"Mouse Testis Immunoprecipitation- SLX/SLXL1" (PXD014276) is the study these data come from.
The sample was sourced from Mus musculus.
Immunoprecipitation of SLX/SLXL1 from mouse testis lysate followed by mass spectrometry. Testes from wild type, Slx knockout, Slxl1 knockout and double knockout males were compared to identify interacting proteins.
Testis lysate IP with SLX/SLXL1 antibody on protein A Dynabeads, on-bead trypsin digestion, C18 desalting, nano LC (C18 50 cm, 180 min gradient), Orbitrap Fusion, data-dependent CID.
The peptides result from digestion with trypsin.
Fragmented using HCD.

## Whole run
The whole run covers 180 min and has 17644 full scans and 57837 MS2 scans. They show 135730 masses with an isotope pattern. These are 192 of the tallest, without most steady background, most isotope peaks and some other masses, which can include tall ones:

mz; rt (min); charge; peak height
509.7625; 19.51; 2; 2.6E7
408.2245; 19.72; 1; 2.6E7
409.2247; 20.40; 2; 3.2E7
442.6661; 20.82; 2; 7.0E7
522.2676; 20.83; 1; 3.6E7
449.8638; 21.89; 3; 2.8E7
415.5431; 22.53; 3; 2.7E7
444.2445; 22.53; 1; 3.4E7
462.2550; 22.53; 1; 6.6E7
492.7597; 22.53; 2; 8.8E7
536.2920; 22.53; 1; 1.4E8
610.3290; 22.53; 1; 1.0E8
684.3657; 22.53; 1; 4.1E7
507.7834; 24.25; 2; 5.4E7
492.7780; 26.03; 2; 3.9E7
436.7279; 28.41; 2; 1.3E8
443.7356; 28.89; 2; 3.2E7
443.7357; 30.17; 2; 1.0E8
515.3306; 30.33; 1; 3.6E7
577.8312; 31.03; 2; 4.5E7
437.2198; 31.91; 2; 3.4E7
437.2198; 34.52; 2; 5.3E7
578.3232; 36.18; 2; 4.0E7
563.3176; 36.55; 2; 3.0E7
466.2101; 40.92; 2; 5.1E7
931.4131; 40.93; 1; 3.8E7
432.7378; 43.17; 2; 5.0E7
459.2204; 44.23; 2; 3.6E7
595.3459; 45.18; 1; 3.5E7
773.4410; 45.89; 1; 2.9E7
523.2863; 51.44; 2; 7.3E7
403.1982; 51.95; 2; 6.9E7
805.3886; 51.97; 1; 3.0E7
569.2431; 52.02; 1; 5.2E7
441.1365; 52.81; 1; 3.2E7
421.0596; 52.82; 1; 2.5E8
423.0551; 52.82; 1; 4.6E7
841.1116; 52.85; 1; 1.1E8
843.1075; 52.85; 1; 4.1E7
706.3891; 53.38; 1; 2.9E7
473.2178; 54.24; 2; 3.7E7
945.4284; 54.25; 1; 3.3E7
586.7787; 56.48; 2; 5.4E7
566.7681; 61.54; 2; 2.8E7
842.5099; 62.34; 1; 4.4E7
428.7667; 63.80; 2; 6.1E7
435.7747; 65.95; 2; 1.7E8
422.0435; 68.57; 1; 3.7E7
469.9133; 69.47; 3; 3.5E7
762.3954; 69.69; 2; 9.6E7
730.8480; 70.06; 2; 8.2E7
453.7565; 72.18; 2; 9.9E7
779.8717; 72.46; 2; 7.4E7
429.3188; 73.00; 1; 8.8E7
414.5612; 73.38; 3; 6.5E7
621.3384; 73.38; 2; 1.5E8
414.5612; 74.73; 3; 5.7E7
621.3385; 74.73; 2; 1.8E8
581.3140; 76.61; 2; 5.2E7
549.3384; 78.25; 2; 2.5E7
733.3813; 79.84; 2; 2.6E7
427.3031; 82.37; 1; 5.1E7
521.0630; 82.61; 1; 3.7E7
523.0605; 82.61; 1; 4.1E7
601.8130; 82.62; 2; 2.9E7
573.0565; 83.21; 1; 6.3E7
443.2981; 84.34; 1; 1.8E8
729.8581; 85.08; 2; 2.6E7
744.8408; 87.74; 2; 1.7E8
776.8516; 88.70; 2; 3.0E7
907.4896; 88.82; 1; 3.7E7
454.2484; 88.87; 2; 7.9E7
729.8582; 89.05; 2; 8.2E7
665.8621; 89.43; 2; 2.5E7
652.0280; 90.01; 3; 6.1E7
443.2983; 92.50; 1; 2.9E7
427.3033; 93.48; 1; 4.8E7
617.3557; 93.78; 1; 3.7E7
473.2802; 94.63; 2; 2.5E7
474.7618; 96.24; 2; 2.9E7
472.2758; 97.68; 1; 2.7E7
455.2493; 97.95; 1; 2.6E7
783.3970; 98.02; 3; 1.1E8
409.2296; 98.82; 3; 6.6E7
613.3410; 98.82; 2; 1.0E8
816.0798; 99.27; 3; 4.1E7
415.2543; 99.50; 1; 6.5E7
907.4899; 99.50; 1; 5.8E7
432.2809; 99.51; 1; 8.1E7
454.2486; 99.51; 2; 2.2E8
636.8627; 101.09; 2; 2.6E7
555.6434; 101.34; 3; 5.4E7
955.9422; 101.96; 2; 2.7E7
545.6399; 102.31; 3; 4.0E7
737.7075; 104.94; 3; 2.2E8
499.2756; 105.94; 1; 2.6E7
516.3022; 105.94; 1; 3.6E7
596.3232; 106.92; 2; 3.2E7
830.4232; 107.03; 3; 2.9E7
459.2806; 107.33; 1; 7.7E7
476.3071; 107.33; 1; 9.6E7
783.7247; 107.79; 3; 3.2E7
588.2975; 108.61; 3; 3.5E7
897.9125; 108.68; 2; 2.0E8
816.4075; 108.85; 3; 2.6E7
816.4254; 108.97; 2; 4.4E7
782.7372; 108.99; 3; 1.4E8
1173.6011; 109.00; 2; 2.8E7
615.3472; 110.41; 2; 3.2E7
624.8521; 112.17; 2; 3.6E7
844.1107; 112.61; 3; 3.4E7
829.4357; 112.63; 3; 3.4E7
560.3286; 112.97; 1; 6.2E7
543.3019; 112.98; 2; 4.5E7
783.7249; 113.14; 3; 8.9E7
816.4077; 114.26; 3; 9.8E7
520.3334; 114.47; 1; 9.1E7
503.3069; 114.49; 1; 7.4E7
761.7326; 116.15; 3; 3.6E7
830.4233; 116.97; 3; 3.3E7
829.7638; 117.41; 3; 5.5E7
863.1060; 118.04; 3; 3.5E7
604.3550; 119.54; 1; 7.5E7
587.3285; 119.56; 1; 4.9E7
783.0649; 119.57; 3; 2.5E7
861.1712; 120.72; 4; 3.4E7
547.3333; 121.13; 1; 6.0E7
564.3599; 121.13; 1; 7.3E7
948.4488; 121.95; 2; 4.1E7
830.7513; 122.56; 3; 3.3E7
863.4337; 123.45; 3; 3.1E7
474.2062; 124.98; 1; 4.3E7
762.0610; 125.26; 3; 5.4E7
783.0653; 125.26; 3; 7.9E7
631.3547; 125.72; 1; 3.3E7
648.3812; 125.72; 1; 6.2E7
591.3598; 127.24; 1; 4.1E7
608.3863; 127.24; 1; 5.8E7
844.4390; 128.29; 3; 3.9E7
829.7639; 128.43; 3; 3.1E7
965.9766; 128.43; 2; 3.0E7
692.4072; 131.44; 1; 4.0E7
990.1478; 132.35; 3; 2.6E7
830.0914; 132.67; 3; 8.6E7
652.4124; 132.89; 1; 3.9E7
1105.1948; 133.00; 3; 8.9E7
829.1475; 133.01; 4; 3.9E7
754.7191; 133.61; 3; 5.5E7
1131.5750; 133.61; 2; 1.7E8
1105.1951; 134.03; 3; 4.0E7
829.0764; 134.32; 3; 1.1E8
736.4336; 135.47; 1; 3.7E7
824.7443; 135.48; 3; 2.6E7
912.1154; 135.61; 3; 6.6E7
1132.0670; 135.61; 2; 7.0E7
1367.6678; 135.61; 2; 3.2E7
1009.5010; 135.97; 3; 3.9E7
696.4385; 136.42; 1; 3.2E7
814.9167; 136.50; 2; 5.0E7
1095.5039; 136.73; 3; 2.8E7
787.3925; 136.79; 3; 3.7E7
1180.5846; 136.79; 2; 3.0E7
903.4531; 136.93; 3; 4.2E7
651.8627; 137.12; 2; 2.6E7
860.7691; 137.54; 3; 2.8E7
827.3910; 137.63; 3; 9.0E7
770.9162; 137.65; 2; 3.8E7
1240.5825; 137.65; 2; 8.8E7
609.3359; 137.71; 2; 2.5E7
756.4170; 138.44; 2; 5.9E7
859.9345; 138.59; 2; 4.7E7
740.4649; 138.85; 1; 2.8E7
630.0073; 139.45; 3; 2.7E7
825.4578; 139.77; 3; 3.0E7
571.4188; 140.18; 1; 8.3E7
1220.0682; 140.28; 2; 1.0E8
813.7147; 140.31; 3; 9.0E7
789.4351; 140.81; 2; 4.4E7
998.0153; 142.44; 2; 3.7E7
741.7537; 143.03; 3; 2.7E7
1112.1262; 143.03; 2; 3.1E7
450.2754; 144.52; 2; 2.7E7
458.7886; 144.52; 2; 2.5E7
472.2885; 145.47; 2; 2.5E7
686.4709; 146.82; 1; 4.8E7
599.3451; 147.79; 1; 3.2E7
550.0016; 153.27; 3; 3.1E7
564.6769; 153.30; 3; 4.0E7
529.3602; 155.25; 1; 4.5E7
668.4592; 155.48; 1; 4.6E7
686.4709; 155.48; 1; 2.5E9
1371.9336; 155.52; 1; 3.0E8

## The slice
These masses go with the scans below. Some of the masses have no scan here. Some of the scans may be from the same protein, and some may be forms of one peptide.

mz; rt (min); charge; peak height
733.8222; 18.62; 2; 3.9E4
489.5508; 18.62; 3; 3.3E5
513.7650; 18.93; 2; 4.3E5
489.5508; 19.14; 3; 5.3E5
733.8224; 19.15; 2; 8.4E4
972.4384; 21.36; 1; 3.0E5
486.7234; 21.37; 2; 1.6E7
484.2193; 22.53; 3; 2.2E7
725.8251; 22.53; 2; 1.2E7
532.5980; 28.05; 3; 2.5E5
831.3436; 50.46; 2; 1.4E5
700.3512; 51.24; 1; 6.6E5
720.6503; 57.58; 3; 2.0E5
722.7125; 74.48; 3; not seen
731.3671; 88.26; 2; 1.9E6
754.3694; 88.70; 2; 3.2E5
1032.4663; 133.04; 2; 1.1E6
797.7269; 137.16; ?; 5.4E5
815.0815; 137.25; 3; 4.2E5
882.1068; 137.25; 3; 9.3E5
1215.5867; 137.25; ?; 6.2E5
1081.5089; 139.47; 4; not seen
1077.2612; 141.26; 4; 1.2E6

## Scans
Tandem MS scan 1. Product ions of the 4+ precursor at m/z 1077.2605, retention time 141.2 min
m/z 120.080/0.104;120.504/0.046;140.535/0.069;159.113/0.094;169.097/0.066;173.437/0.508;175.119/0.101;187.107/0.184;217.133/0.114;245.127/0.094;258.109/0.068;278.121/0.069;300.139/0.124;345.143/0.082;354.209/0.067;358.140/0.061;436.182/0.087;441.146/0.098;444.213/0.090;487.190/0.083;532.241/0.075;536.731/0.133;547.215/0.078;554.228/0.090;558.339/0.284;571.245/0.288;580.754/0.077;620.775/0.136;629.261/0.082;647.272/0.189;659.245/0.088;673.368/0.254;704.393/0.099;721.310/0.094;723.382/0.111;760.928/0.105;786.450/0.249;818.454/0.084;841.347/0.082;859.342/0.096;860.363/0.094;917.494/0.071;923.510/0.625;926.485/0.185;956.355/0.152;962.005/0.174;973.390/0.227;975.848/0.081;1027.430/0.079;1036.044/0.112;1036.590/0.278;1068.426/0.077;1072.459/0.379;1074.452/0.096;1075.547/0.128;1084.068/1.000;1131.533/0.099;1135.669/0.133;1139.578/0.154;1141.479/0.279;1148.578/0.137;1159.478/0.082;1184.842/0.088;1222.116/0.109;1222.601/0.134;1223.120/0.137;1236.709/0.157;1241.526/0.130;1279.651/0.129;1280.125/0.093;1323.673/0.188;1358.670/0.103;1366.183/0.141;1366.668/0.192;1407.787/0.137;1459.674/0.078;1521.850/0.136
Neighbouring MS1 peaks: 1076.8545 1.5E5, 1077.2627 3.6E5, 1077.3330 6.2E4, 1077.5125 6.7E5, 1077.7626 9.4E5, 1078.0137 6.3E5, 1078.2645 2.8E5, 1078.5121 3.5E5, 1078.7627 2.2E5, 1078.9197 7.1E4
Putative peptide: VSEQNDADNVSVMSVSSNFEPFATDDLGNTVIHLDQALAR - confident, 99%
Protein: Pericentriolar material 1 protein (Pcm1, Q9R0L6)
Explained peaks: F immonium at 120.080, a2 at 159.113, b2-H2O at 169.097, y1 at 175.119, b2 at 187.107, internal PF-CO at 217.133, internal PF at 245.127, internal EQ at 258.109, internal SEQ at 345.143, internal QND at 358.140, internal SSNF at 436.182, b4 at 444.213, internal PFATD at 532.241, y5 at 558.339, internal PFATDD at 647.272, y6 at 673.368, y13^2 at 704.393, y14^2 at 760.928, y7 at 786.450, y15^2 at 818.454, b8-H2O at 841.347, b8 at 859.342, y17-H2O^2 at 917.494, y8 at 923.510, y17^2 at 926.485, b9-NH3 at 956.355, y18^2 at 962.005, b9 at 973.390, y9 at 1036.590, b10 at 1072.459, y20-NH3^2 at 1075.547, y20^2 at 1084.068, y10 at 1135.669, y21-H2O^2 at 1139.578, b11-H2O at 1141.479, y21^2 at 1148.578, b11 at 1159.478, y22^2 at 1222.116, y11 at 1236.709, b12-NH3 at 1241.526, y25^2 at 1366.183, y13 at 1407.787

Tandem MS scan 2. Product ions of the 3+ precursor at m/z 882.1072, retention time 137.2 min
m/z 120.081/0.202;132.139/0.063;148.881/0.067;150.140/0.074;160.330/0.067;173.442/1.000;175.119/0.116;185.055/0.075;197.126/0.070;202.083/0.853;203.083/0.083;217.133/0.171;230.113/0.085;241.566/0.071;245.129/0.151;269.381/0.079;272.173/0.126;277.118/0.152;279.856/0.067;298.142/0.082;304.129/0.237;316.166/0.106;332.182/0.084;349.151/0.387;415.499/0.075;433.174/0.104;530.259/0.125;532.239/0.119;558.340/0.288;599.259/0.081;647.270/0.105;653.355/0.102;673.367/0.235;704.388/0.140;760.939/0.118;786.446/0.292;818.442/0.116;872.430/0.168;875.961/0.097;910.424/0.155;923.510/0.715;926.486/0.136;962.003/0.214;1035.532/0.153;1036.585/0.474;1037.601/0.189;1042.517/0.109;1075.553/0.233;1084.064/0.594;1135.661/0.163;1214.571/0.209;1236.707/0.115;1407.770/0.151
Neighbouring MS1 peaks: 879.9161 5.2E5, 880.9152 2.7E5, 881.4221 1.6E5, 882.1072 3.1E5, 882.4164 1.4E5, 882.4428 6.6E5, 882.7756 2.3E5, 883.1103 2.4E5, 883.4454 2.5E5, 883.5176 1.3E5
Compared with scan 1, the neutral mass is about 1661.71 Da lighter. The peaks in common include that scan's y11, y13, y13^2, y14^2, y15^2, y17^2, y18^2 and y20^2.
Putative peptide: SNFEPFATDDLGNTVIHLDQALAR - confident, 99%
Protein: Pericentriolar material 1 protein (Pcm1, Q9R0L6)
Explained peaks: F immonium at 120.081, y1 at 175.119, b2-NH3 at 185.055, b2 at 202.083, internal PF-CO at 217.133, internal PF at 245.129, internal FE at 277.118, internal PFA at 316.166, b3 at 349.151, internal PFATD at 532.239, y5 at 558.340, internal PFATDD at 647.270, y6 at 673.367, y13^2 at 704.388, y14^2 at 760.939, y7 at 786.446, y15^2 at 818.442, y16^2 at 875.961, y8 at 923.510, y17^2 at 926.486, y18^2 at 962.003, y19^2 at 1035.532, y9 at 1036.585, y20-NH3^2 at 1075.553, y20^2 at 1084.064, y10 at 1135.661, y11 at 1236.707, y13 at 1407.770

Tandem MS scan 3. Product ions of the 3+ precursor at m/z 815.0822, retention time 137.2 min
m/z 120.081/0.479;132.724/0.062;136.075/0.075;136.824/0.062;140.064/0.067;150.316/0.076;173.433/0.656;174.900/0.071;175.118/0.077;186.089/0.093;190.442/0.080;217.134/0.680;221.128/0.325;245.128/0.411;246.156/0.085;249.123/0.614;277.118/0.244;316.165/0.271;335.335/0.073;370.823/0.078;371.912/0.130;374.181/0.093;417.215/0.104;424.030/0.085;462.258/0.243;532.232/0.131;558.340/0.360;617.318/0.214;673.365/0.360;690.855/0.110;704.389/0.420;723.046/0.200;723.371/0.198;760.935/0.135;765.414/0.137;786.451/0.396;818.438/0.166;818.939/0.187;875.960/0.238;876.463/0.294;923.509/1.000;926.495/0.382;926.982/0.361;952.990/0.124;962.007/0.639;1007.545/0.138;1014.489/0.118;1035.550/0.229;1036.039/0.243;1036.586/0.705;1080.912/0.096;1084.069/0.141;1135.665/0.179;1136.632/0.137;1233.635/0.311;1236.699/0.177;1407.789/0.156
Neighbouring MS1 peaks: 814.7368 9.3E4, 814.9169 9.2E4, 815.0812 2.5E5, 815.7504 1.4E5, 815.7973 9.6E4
Relative to scan 2, this peptide measures about 201.08 Da lighter. The two peak together, so the shorter may have broken off the longer in the ion source. Shared peaks include scan 2's y13^2, y14^2, y15^2, y16^2, y17^2, y18^2, y19^2 and y20^2.
Putative peptide: FEPFATDDLGNTVIHLDQALAR - confident, 99%
Protein: Pericentriolar material 1 protein (Pcm1, Q9R0L6)
Explained peaks: F immonium at 120.081, y1 at 175.118, internal PF-CO at 217.134, internal PF at 245.128, y2 at 246.156, a2 at 249.123, b2 at 277.118, internal PFA at 316.165, internal PFAT at 417.215, y8^2 at 462.258, y5 at 558.340, y6 at 673.365, y13^2 at 704.389, y20^3 at 723.046, y14^2 at 760.935, y7 at 786.451, y15^2 at 818.438, y15^2 isotope at 818.939, y16^2 at 875.960, y16^2 isotope at 876.463, y8 at 923.509, y17^2 at 926.495, y18-H2O^2 at 952.990, y18^2 at 962.007, y19^2 at 1035.550, y9 at 1036.586, y20^2 at 1084.069, y10 at 1135.665, y11 at 1236.699, y13 at 1407.789

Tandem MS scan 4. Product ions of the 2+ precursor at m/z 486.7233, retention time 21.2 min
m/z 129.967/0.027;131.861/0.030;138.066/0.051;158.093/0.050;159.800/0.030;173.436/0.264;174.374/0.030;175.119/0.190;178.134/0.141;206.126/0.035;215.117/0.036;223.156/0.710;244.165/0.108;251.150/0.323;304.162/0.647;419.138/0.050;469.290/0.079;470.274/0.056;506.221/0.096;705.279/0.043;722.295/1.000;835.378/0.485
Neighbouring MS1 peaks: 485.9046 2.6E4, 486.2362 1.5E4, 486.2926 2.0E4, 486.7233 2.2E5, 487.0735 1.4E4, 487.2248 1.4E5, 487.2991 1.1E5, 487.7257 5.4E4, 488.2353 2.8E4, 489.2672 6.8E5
Putative peptide: HISESDER - confident, 99%
Protein: Pericentriolar material 1 protein (Pcm1, Q9R0L6)
Explained peaks: y1-NH3 at 158.093, y1 at 175.119, a2 at 223.156, b2 at 251.150, y2 at 304.162, internal SESD at 419.138, y4 at 506.221, y6 at 722.295, y7 at 835.378

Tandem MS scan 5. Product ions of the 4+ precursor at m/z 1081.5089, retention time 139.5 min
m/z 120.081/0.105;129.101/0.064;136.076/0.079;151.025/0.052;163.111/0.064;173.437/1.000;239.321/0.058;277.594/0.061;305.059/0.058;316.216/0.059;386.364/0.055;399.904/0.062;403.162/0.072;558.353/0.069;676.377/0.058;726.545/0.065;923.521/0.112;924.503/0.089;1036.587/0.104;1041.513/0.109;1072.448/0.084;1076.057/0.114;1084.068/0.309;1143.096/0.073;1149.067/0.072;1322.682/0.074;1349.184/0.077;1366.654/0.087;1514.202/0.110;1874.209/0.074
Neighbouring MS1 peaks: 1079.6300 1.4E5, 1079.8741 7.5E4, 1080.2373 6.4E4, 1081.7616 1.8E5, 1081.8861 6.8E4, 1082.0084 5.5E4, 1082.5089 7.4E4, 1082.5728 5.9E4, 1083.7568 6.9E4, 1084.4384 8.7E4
Putative peptide: VSEQNDADNVSVM[Oxidation]SVSSN[Deamidated]FEPFATDDLGNTVIHLDQALAR - unlikely, 25% or VSEQNDADNVSVM[Oxidation]SVSSNFEPFATDDLGNTVIHLDQALAR picked at isotope +1 - unlikely, 25% or something unlisted - possible, 50%
Protein: Pericentriolar material 1 protein (Pcm1, Q9R0L6), if the peptide is right
Explained peaks, assuming the first: F immonium at 120.081, y8 at 923.521, y9 at 1036.587, b10 at 1072.448, y20^2 at 1084.068, y25^2 at 1366.654

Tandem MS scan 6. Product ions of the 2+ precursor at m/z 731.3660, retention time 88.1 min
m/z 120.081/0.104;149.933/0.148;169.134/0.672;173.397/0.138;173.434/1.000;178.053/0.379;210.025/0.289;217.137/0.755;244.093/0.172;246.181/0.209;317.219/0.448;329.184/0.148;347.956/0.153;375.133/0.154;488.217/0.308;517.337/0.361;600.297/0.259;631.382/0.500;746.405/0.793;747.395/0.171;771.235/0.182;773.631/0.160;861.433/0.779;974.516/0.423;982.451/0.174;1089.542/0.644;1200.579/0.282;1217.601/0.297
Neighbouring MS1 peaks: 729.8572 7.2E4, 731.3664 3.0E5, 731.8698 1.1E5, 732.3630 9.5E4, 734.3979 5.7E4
Putative peptide: LMQDLDN[Deamidated]NSIAVK - likely, 65% or LMQDLDNN[Deamidated]SIAVK - unlikely, 35%
Too few site-determining ions to place the modification firmly.
Protein: Pericentriolar material 1 protein (Pcm1, Q9R0L6)
Explained peaks, assuming the first: a2 at 217.137, internal QD at 244.093, y2 at 246.181, y3 at 317.219, internal MQD at 375.133, b4 at 488.217, y5 at 517.337, y11-H2O^2 at 600.297, y6 at 631.382, y7 at 746.405, y8 at 861.433, y9 at 974.516, y10 at 1089.542, y11-NH3 at 1200.579, y11 at 1217.601

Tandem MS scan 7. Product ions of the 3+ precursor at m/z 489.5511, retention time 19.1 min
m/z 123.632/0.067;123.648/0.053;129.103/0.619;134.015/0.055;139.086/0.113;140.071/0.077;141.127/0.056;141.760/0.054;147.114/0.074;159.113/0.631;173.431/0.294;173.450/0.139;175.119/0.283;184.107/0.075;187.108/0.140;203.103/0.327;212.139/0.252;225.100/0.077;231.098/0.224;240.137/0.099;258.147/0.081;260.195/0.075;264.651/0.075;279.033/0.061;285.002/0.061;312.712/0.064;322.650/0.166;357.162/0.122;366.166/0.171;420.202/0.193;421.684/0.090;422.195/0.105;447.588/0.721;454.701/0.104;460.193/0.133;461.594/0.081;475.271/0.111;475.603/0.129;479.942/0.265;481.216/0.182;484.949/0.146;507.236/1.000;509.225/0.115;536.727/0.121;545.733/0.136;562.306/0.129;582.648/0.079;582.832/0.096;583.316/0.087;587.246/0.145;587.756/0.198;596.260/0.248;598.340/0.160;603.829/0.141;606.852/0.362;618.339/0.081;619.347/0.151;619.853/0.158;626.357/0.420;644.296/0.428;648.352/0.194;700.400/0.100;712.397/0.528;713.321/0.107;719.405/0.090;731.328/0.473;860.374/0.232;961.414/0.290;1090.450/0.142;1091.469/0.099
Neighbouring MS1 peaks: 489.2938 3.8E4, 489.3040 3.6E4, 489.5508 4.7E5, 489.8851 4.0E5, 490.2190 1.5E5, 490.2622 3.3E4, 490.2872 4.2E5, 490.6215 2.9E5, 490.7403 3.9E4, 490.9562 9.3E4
Putative peptide: M[Oxidation]KTETESHSNMR - confident, 99%
Protein: Pericentriolar material 1 protein (Pcm1, Q9R0L6)
Explained peaks: y1 at 175.119, b2-CH4SO at 212.139, y5^2 at 322.650, y6-H2O^2 at 357.162, y6^2 at 366.166, y3 at 420.202, y7-H2O^2 at 421.684, y8^2 at 481.216, y4 at 507.236, y9-H2O^2 at 536.727, y9^2 at 545.733, y10-H2O^2 at 587.246, y10^2 at 596.260, y5 at 644.296, y6-H2O at 713.321, y6 at 731.328, y7 at 860.374, y8 at 961.414, y9 at 1090.450

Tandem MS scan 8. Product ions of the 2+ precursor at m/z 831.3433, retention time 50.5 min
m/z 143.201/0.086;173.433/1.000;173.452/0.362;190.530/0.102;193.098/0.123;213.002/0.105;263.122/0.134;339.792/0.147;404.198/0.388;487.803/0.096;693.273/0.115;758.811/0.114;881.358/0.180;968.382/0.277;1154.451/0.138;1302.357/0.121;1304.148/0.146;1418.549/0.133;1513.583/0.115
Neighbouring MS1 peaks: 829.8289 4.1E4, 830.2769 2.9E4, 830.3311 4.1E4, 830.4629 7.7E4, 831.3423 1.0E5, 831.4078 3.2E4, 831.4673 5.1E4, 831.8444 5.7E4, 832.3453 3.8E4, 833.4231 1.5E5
Putative peptide: GYESASVSSTC[Carbamidomethyl]EPC[Carbamidomethyl]K - probable, 90%
Protein: Pericentriolar material 1 protein (Pcm1, Q9R0L6)
Explained peaks: a2 at 193.098, y3 at 404.198, y5 at 693.273, y7 at 881.358, y8 at 968.382

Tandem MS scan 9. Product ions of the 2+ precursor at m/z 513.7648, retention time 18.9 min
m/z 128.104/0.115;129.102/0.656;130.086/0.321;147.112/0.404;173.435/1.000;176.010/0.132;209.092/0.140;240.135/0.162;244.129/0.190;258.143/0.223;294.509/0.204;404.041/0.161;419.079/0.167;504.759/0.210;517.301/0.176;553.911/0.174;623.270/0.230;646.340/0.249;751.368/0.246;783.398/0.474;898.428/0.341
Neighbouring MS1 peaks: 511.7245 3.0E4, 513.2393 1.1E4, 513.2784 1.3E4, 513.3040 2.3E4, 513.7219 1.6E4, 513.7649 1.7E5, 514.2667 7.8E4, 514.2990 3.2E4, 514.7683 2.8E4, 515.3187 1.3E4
Putative peptide: KN[Deamidated]HEQLEK - confident, 99%
Protein: Pericentriolar material 1 protein (Pcm1, Q9R0L6)
Explained peaks: y1-H2O at 129.102, y1-NH3 at 130.086, y1 at 147.112, b2 at 244.129, y2-H2O at 258.143, parent-H2O^2 at 504.759, y4 at 517.301, y5 at 646.340, b6 at 751.368, y6 at 783.398, y7 at 898.428

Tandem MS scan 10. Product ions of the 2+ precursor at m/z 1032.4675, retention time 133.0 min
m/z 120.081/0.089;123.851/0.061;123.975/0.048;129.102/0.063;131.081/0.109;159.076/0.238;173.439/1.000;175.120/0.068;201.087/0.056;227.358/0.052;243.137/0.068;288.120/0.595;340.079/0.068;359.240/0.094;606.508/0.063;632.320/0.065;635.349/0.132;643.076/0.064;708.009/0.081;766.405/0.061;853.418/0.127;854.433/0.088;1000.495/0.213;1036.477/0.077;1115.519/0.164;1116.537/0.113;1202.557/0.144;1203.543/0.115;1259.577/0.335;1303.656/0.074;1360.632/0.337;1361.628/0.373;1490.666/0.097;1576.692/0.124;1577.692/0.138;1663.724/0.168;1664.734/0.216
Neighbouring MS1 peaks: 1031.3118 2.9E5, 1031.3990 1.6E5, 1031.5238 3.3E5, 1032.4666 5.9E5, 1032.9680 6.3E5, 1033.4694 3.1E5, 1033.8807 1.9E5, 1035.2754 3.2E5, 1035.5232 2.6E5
Putative peptide: SAEISSETGSDFSMFEALR - confident, 99%
Protein: Pericentriolar material 1 protein (Pcm1, Q9R0L6)
Explained peaks: F immonium at 120.081, a2 at 131.081, b2 at 159.076, y1 at 175.120, internal AE at 201.087, b3 at 288.120, y3 at 359.240, y5 at 635.349, y6 at 766.405, y7 at 853.418, y8 at 1000.495, y9 at 1115.519, y10 at 1202.557, y11 at 1259.577, y12 at 1360.632, y12 isotope at 1361.628, y14 at 1576.692, y14 isotope at 1577.692, y15 at 1663.724, y15 isotope at 1664.734

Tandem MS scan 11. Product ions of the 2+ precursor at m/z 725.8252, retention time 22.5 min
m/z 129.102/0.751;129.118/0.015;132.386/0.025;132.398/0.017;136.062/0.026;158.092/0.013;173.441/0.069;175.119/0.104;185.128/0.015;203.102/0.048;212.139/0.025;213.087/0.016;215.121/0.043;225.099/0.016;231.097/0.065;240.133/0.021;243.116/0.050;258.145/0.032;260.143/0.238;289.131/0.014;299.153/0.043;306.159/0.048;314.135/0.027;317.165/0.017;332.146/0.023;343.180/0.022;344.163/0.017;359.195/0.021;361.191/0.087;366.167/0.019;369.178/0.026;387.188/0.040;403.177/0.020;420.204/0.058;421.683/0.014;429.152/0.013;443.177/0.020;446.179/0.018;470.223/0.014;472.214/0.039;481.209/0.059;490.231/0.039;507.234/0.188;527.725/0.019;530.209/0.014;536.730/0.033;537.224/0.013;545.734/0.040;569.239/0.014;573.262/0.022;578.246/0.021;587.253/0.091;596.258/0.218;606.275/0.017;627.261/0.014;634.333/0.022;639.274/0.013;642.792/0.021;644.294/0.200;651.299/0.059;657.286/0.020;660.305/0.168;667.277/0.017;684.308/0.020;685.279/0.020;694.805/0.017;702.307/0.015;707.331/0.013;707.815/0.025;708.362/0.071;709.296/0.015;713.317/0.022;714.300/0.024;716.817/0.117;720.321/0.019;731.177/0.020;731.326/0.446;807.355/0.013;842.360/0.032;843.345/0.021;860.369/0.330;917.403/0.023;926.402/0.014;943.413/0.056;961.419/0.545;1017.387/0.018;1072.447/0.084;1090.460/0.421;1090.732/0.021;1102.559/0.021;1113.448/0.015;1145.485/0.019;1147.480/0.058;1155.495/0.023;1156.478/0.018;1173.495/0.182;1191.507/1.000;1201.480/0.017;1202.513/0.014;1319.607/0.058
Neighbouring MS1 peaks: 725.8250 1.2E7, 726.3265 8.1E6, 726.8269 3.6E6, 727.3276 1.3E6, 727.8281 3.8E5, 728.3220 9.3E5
Against scan 7, this peptide measures about 16.00 Da lighter. The peaks in common include scan 7's y6, y6^2, y7, y8, y8^2, y9, y9^2 and y10^2.
Putative peptide: MKTETESHSNMR - confident, 99%
Protein: Pericentriolar material 1 protein (Pcm1, Q9R0L6)
Explained peaks: y1-NH3 at 158.092, y1 at 175.119, internal TE-CO at 203.102, internal TE-H2O at 213.087, internal SH at 225.099, internal TE at 231.097, b2-NH3 at 243.116, b2 at 260.143, y2-NH3 at 289.131, y2 at 306.159, internal TET-H2O at 314.135, internal TET at 332.146, b3-H2O at 343.180, b3-NH3 at 344.163, internal KTE at 359.195, b3 at 361.191, y6^2 at 366.167, y3-NH3 at 403.177, y3 at 420.204, y7-H2O^2 at 421.683, y8^2 at 481.209, b4 at 490.231, y4 at 507.234, y9-H2O^2 at 536.730, y9-NH3^2 at 537.224, y9^2 at 545.734, y10-H2O^2 at 587.253, y10^2 at 596.258, y5-NH3 at 627.261, y5 at 644.294, y11-H2O^2 at 651.299, y11^2 at 660.305, b6-H2O at 702.307, y6-H2O at 713.317, y6-NH3 at 714.300, parent-H2O^2 at 716.817, b6 at 720.321, y6 at 731.326, b7 at 807.355, y7-H2O at 842.360, y7-NH3 at 843.345, y7 at 860.369, b8-H2O at 926.402, y8-H2O at 943.413, y8 at 961.419, y9-H2O at 1072.447, y9 at 1090.460, b10 at 1145.485, y10-H2O at 1173.495, y10 at 1191.507, y11 at 1319.607

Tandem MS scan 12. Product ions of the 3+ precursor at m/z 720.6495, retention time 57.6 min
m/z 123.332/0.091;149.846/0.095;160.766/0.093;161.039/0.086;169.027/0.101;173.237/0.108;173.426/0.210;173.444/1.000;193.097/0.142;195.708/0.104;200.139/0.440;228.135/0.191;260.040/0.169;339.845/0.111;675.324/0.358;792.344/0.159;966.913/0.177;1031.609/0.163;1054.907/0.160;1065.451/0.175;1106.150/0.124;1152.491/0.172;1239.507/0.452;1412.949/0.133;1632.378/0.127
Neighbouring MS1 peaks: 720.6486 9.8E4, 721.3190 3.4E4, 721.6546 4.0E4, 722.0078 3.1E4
Putative peptide: NIGYESASVSSTC[Carbamidomethyl]EPC[Carbamidomethyl]KN[Deamidated]R - probable, 85% or something unlisted - unlikely, 15%
Protein: Pericentriolar material 1 protein (Pcm1, Q9R0L6)
Explained peaks: a2 at 200.139, b2 at 228.135, y5 at 675.324, y14^2 at 792.344, y17^2 at 966.913, y8 at 1065.451, y9 at 1152.491, y10 at 1239.507

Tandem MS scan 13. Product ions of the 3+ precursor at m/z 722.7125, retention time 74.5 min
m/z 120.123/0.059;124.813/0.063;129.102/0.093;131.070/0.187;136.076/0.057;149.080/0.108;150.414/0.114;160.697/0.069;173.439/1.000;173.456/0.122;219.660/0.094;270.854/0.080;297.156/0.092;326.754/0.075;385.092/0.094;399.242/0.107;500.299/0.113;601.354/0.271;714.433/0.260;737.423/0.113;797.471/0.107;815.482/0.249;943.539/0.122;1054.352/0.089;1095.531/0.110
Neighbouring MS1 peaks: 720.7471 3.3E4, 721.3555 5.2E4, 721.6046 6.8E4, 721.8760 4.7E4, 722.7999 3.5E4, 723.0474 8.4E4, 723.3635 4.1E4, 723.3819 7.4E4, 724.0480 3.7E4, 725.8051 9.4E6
Putative peptide: RMVLTLTQQNDESKEFVK - probable, 90%
Protein: Pericentriolar material 1 protein (Pcm1, Q9R0L6)
Explained peaks: y1-H2O at 129.102, b7-H2O^2 at 399.242, b4 at 500.299, b5 at 601.354, b6 at 714.433, y6 at 737.423, b7-H2O at 797.471, b7 at 815.482, b8 at 943.539, y9 at 1095.531

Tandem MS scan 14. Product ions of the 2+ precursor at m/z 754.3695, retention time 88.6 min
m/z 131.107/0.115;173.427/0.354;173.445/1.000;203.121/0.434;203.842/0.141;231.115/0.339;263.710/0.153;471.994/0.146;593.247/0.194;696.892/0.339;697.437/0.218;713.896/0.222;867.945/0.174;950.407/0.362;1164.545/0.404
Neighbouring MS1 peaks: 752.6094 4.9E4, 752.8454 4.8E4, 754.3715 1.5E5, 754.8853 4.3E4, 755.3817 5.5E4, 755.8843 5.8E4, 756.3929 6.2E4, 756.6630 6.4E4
Putative peptide: MVLTLTQQN[Deamidated]DESK - likely, 75% or something unlisted - unlikely, 25%
Protein: Pericentriolar material 1 protein (Pcm1, Q9R0L6), if the peptide is right
Explained peaks: a2 at 203.121, b2 at 231.115, y5 at 593.247, y8 at 950.407, y10 at 1164.545

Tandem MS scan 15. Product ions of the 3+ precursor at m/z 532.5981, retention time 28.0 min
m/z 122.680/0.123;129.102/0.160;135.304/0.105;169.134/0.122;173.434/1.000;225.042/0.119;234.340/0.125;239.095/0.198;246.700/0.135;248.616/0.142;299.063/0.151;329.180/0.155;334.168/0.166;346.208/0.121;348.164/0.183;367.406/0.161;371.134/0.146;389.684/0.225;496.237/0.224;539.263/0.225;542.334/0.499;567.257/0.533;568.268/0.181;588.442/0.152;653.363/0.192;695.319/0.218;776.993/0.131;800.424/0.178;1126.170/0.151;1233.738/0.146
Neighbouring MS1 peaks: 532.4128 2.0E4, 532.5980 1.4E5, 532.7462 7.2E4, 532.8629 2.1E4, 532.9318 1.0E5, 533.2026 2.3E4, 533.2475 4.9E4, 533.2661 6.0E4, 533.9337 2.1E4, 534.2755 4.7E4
Putative peptide: N[Deamidated]RHSAQTEEPVQAK - probable, 85% or something unlisted - unlikely, 15%
Protein: Pericentriolar material 1 protein (Pcm1, Q9R0L6)
Explained peaks: y1-H2O at 129.102, b4^2 at 248.616, y3-NH3 at 329.180, y3 at 346.208, b6^2 at 348.164, b7-H2O^2 at 389.684, a5 at 539.263, y5 at 542.334, b5 at 567.257, y6-H2O at 653.363, b6 at 695.319

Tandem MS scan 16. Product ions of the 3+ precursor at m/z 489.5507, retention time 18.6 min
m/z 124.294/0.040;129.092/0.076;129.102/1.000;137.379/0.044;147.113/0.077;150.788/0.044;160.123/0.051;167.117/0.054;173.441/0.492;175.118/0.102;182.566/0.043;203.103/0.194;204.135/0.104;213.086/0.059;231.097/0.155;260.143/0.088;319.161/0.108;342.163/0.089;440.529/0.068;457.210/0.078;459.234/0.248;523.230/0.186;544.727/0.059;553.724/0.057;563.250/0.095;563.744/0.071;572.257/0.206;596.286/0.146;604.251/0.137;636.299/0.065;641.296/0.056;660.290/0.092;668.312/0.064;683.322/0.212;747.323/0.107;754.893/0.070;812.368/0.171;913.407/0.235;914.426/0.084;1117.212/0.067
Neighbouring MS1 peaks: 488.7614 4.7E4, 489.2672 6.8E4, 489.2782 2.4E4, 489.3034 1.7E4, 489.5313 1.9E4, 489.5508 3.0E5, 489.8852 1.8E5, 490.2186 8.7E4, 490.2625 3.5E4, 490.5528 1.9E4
Relative to scan 11, this peptide measures about 15.99 Da heavier. Recurring here: scan 11's b2 and y1. Moved by the same mass, divided by the ion's charge: scan 11's y4 to 523.230, y5 to 660.290, y6 to 747.323, y9^2 to 553.724, y10^2 to 604.251.
Putative peptide: MKTETESHSNM[Oxidation]R - confident, 99%
Protein: Pericentriolar material 1 protein (Pcm1, Q9R0L6)
Explained peaks: y1 at 175.118, b2 at 260.143, y4-CH4SO at 459.234, y4 at 523.230, y9-H2O^2 at 544.727, y9^2 at 553.724, y10-CH4SO^2 at 572.257, y5-CH4SO at 596.286, y10^2 at 604.251, y11-CH4SO^2 at 636.299, y5 at 660.290, y11^2 at 668.312, y6-CH4SO at 683.322, y6 at 747.323, y7-CH4SO at 812.368, y8-CH4SO at 913.407

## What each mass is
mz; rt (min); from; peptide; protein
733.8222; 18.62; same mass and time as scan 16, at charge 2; MKTETESHSNM[Oxidation]R; Pcm1
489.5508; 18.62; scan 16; MKTETESHSNM[Oxidation]R; Pcm1
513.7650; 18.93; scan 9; KN[Deamidated]HEQLEK; Pcm1
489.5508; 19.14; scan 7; M[Oxidation]KTETESHSNMR; Pcm1
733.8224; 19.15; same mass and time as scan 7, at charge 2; M[Oxidation]KTETESHSNMR; Pcm1
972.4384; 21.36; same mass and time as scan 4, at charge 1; HISESDER; Pcm1
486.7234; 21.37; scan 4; HISESDER; Pcm1
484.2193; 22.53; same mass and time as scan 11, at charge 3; MKTETESHSNMR; Pcm1
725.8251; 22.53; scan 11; MKTETESHSNMR; Pcm1
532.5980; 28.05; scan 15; N[Deamidated]RHSAQTEEPVQAK; Pcm1
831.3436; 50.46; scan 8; GYESASVSSTC[Carbamidomethyl]EPC[Carbamidomethyl]K; Pcm1
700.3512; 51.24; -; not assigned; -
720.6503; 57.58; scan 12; NIGYESASVSSTC[Carbamidomethyl]EPC[Carbamidomethyl]KN[Deamidated]R; Pcm1
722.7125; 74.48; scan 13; RMVLTLTQQNDESKEFVK; Pcm1
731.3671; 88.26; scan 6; LMQDLDN[Deamidated]NSIAVK (site uncertain); Pcm1
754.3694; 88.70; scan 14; MVLTLTQQN[Deamidated]DESK (uncertain); Pcm1, if the peptide is right
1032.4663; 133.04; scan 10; SAEISSETGSDFSMFEALR; Pcm1
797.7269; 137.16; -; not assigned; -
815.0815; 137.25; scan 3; FEPFATDDLGNTVIHLDQALAR; Pcm1
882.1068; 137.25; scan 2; SNFEPFATDDLGNTVIHLDQALAR; Pcm1
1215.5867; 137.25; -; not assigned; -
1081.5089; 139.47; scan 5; VSEQNDADNVSVM[Oxidation]SVSSN[Deamidated]FEPFATDDLGNTVIHLDQALAR (only a guess); Pcm1, if the peptide is right
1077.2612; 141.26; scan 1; VSEQNDADNVSVMSVSSNFEPFATDDLGNTVIHLDQALAR; Pcm1

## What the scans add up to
- Scans 1, 2, 3, 4, 6, 7, 8, 9, 10, 11, 12, 13, 15 and 16: 12 peptides of Pericentriolar material 1 protein (Pcm1, Q9R0L6). These scans cover residues 1310-1342, 1347-1354, 1361-1379, 1430-1437, 1482-1521, 1528-1539, 1624-1641 and 1687-1699 of its 2025 residues. Scans 5 and 14 may belong here too.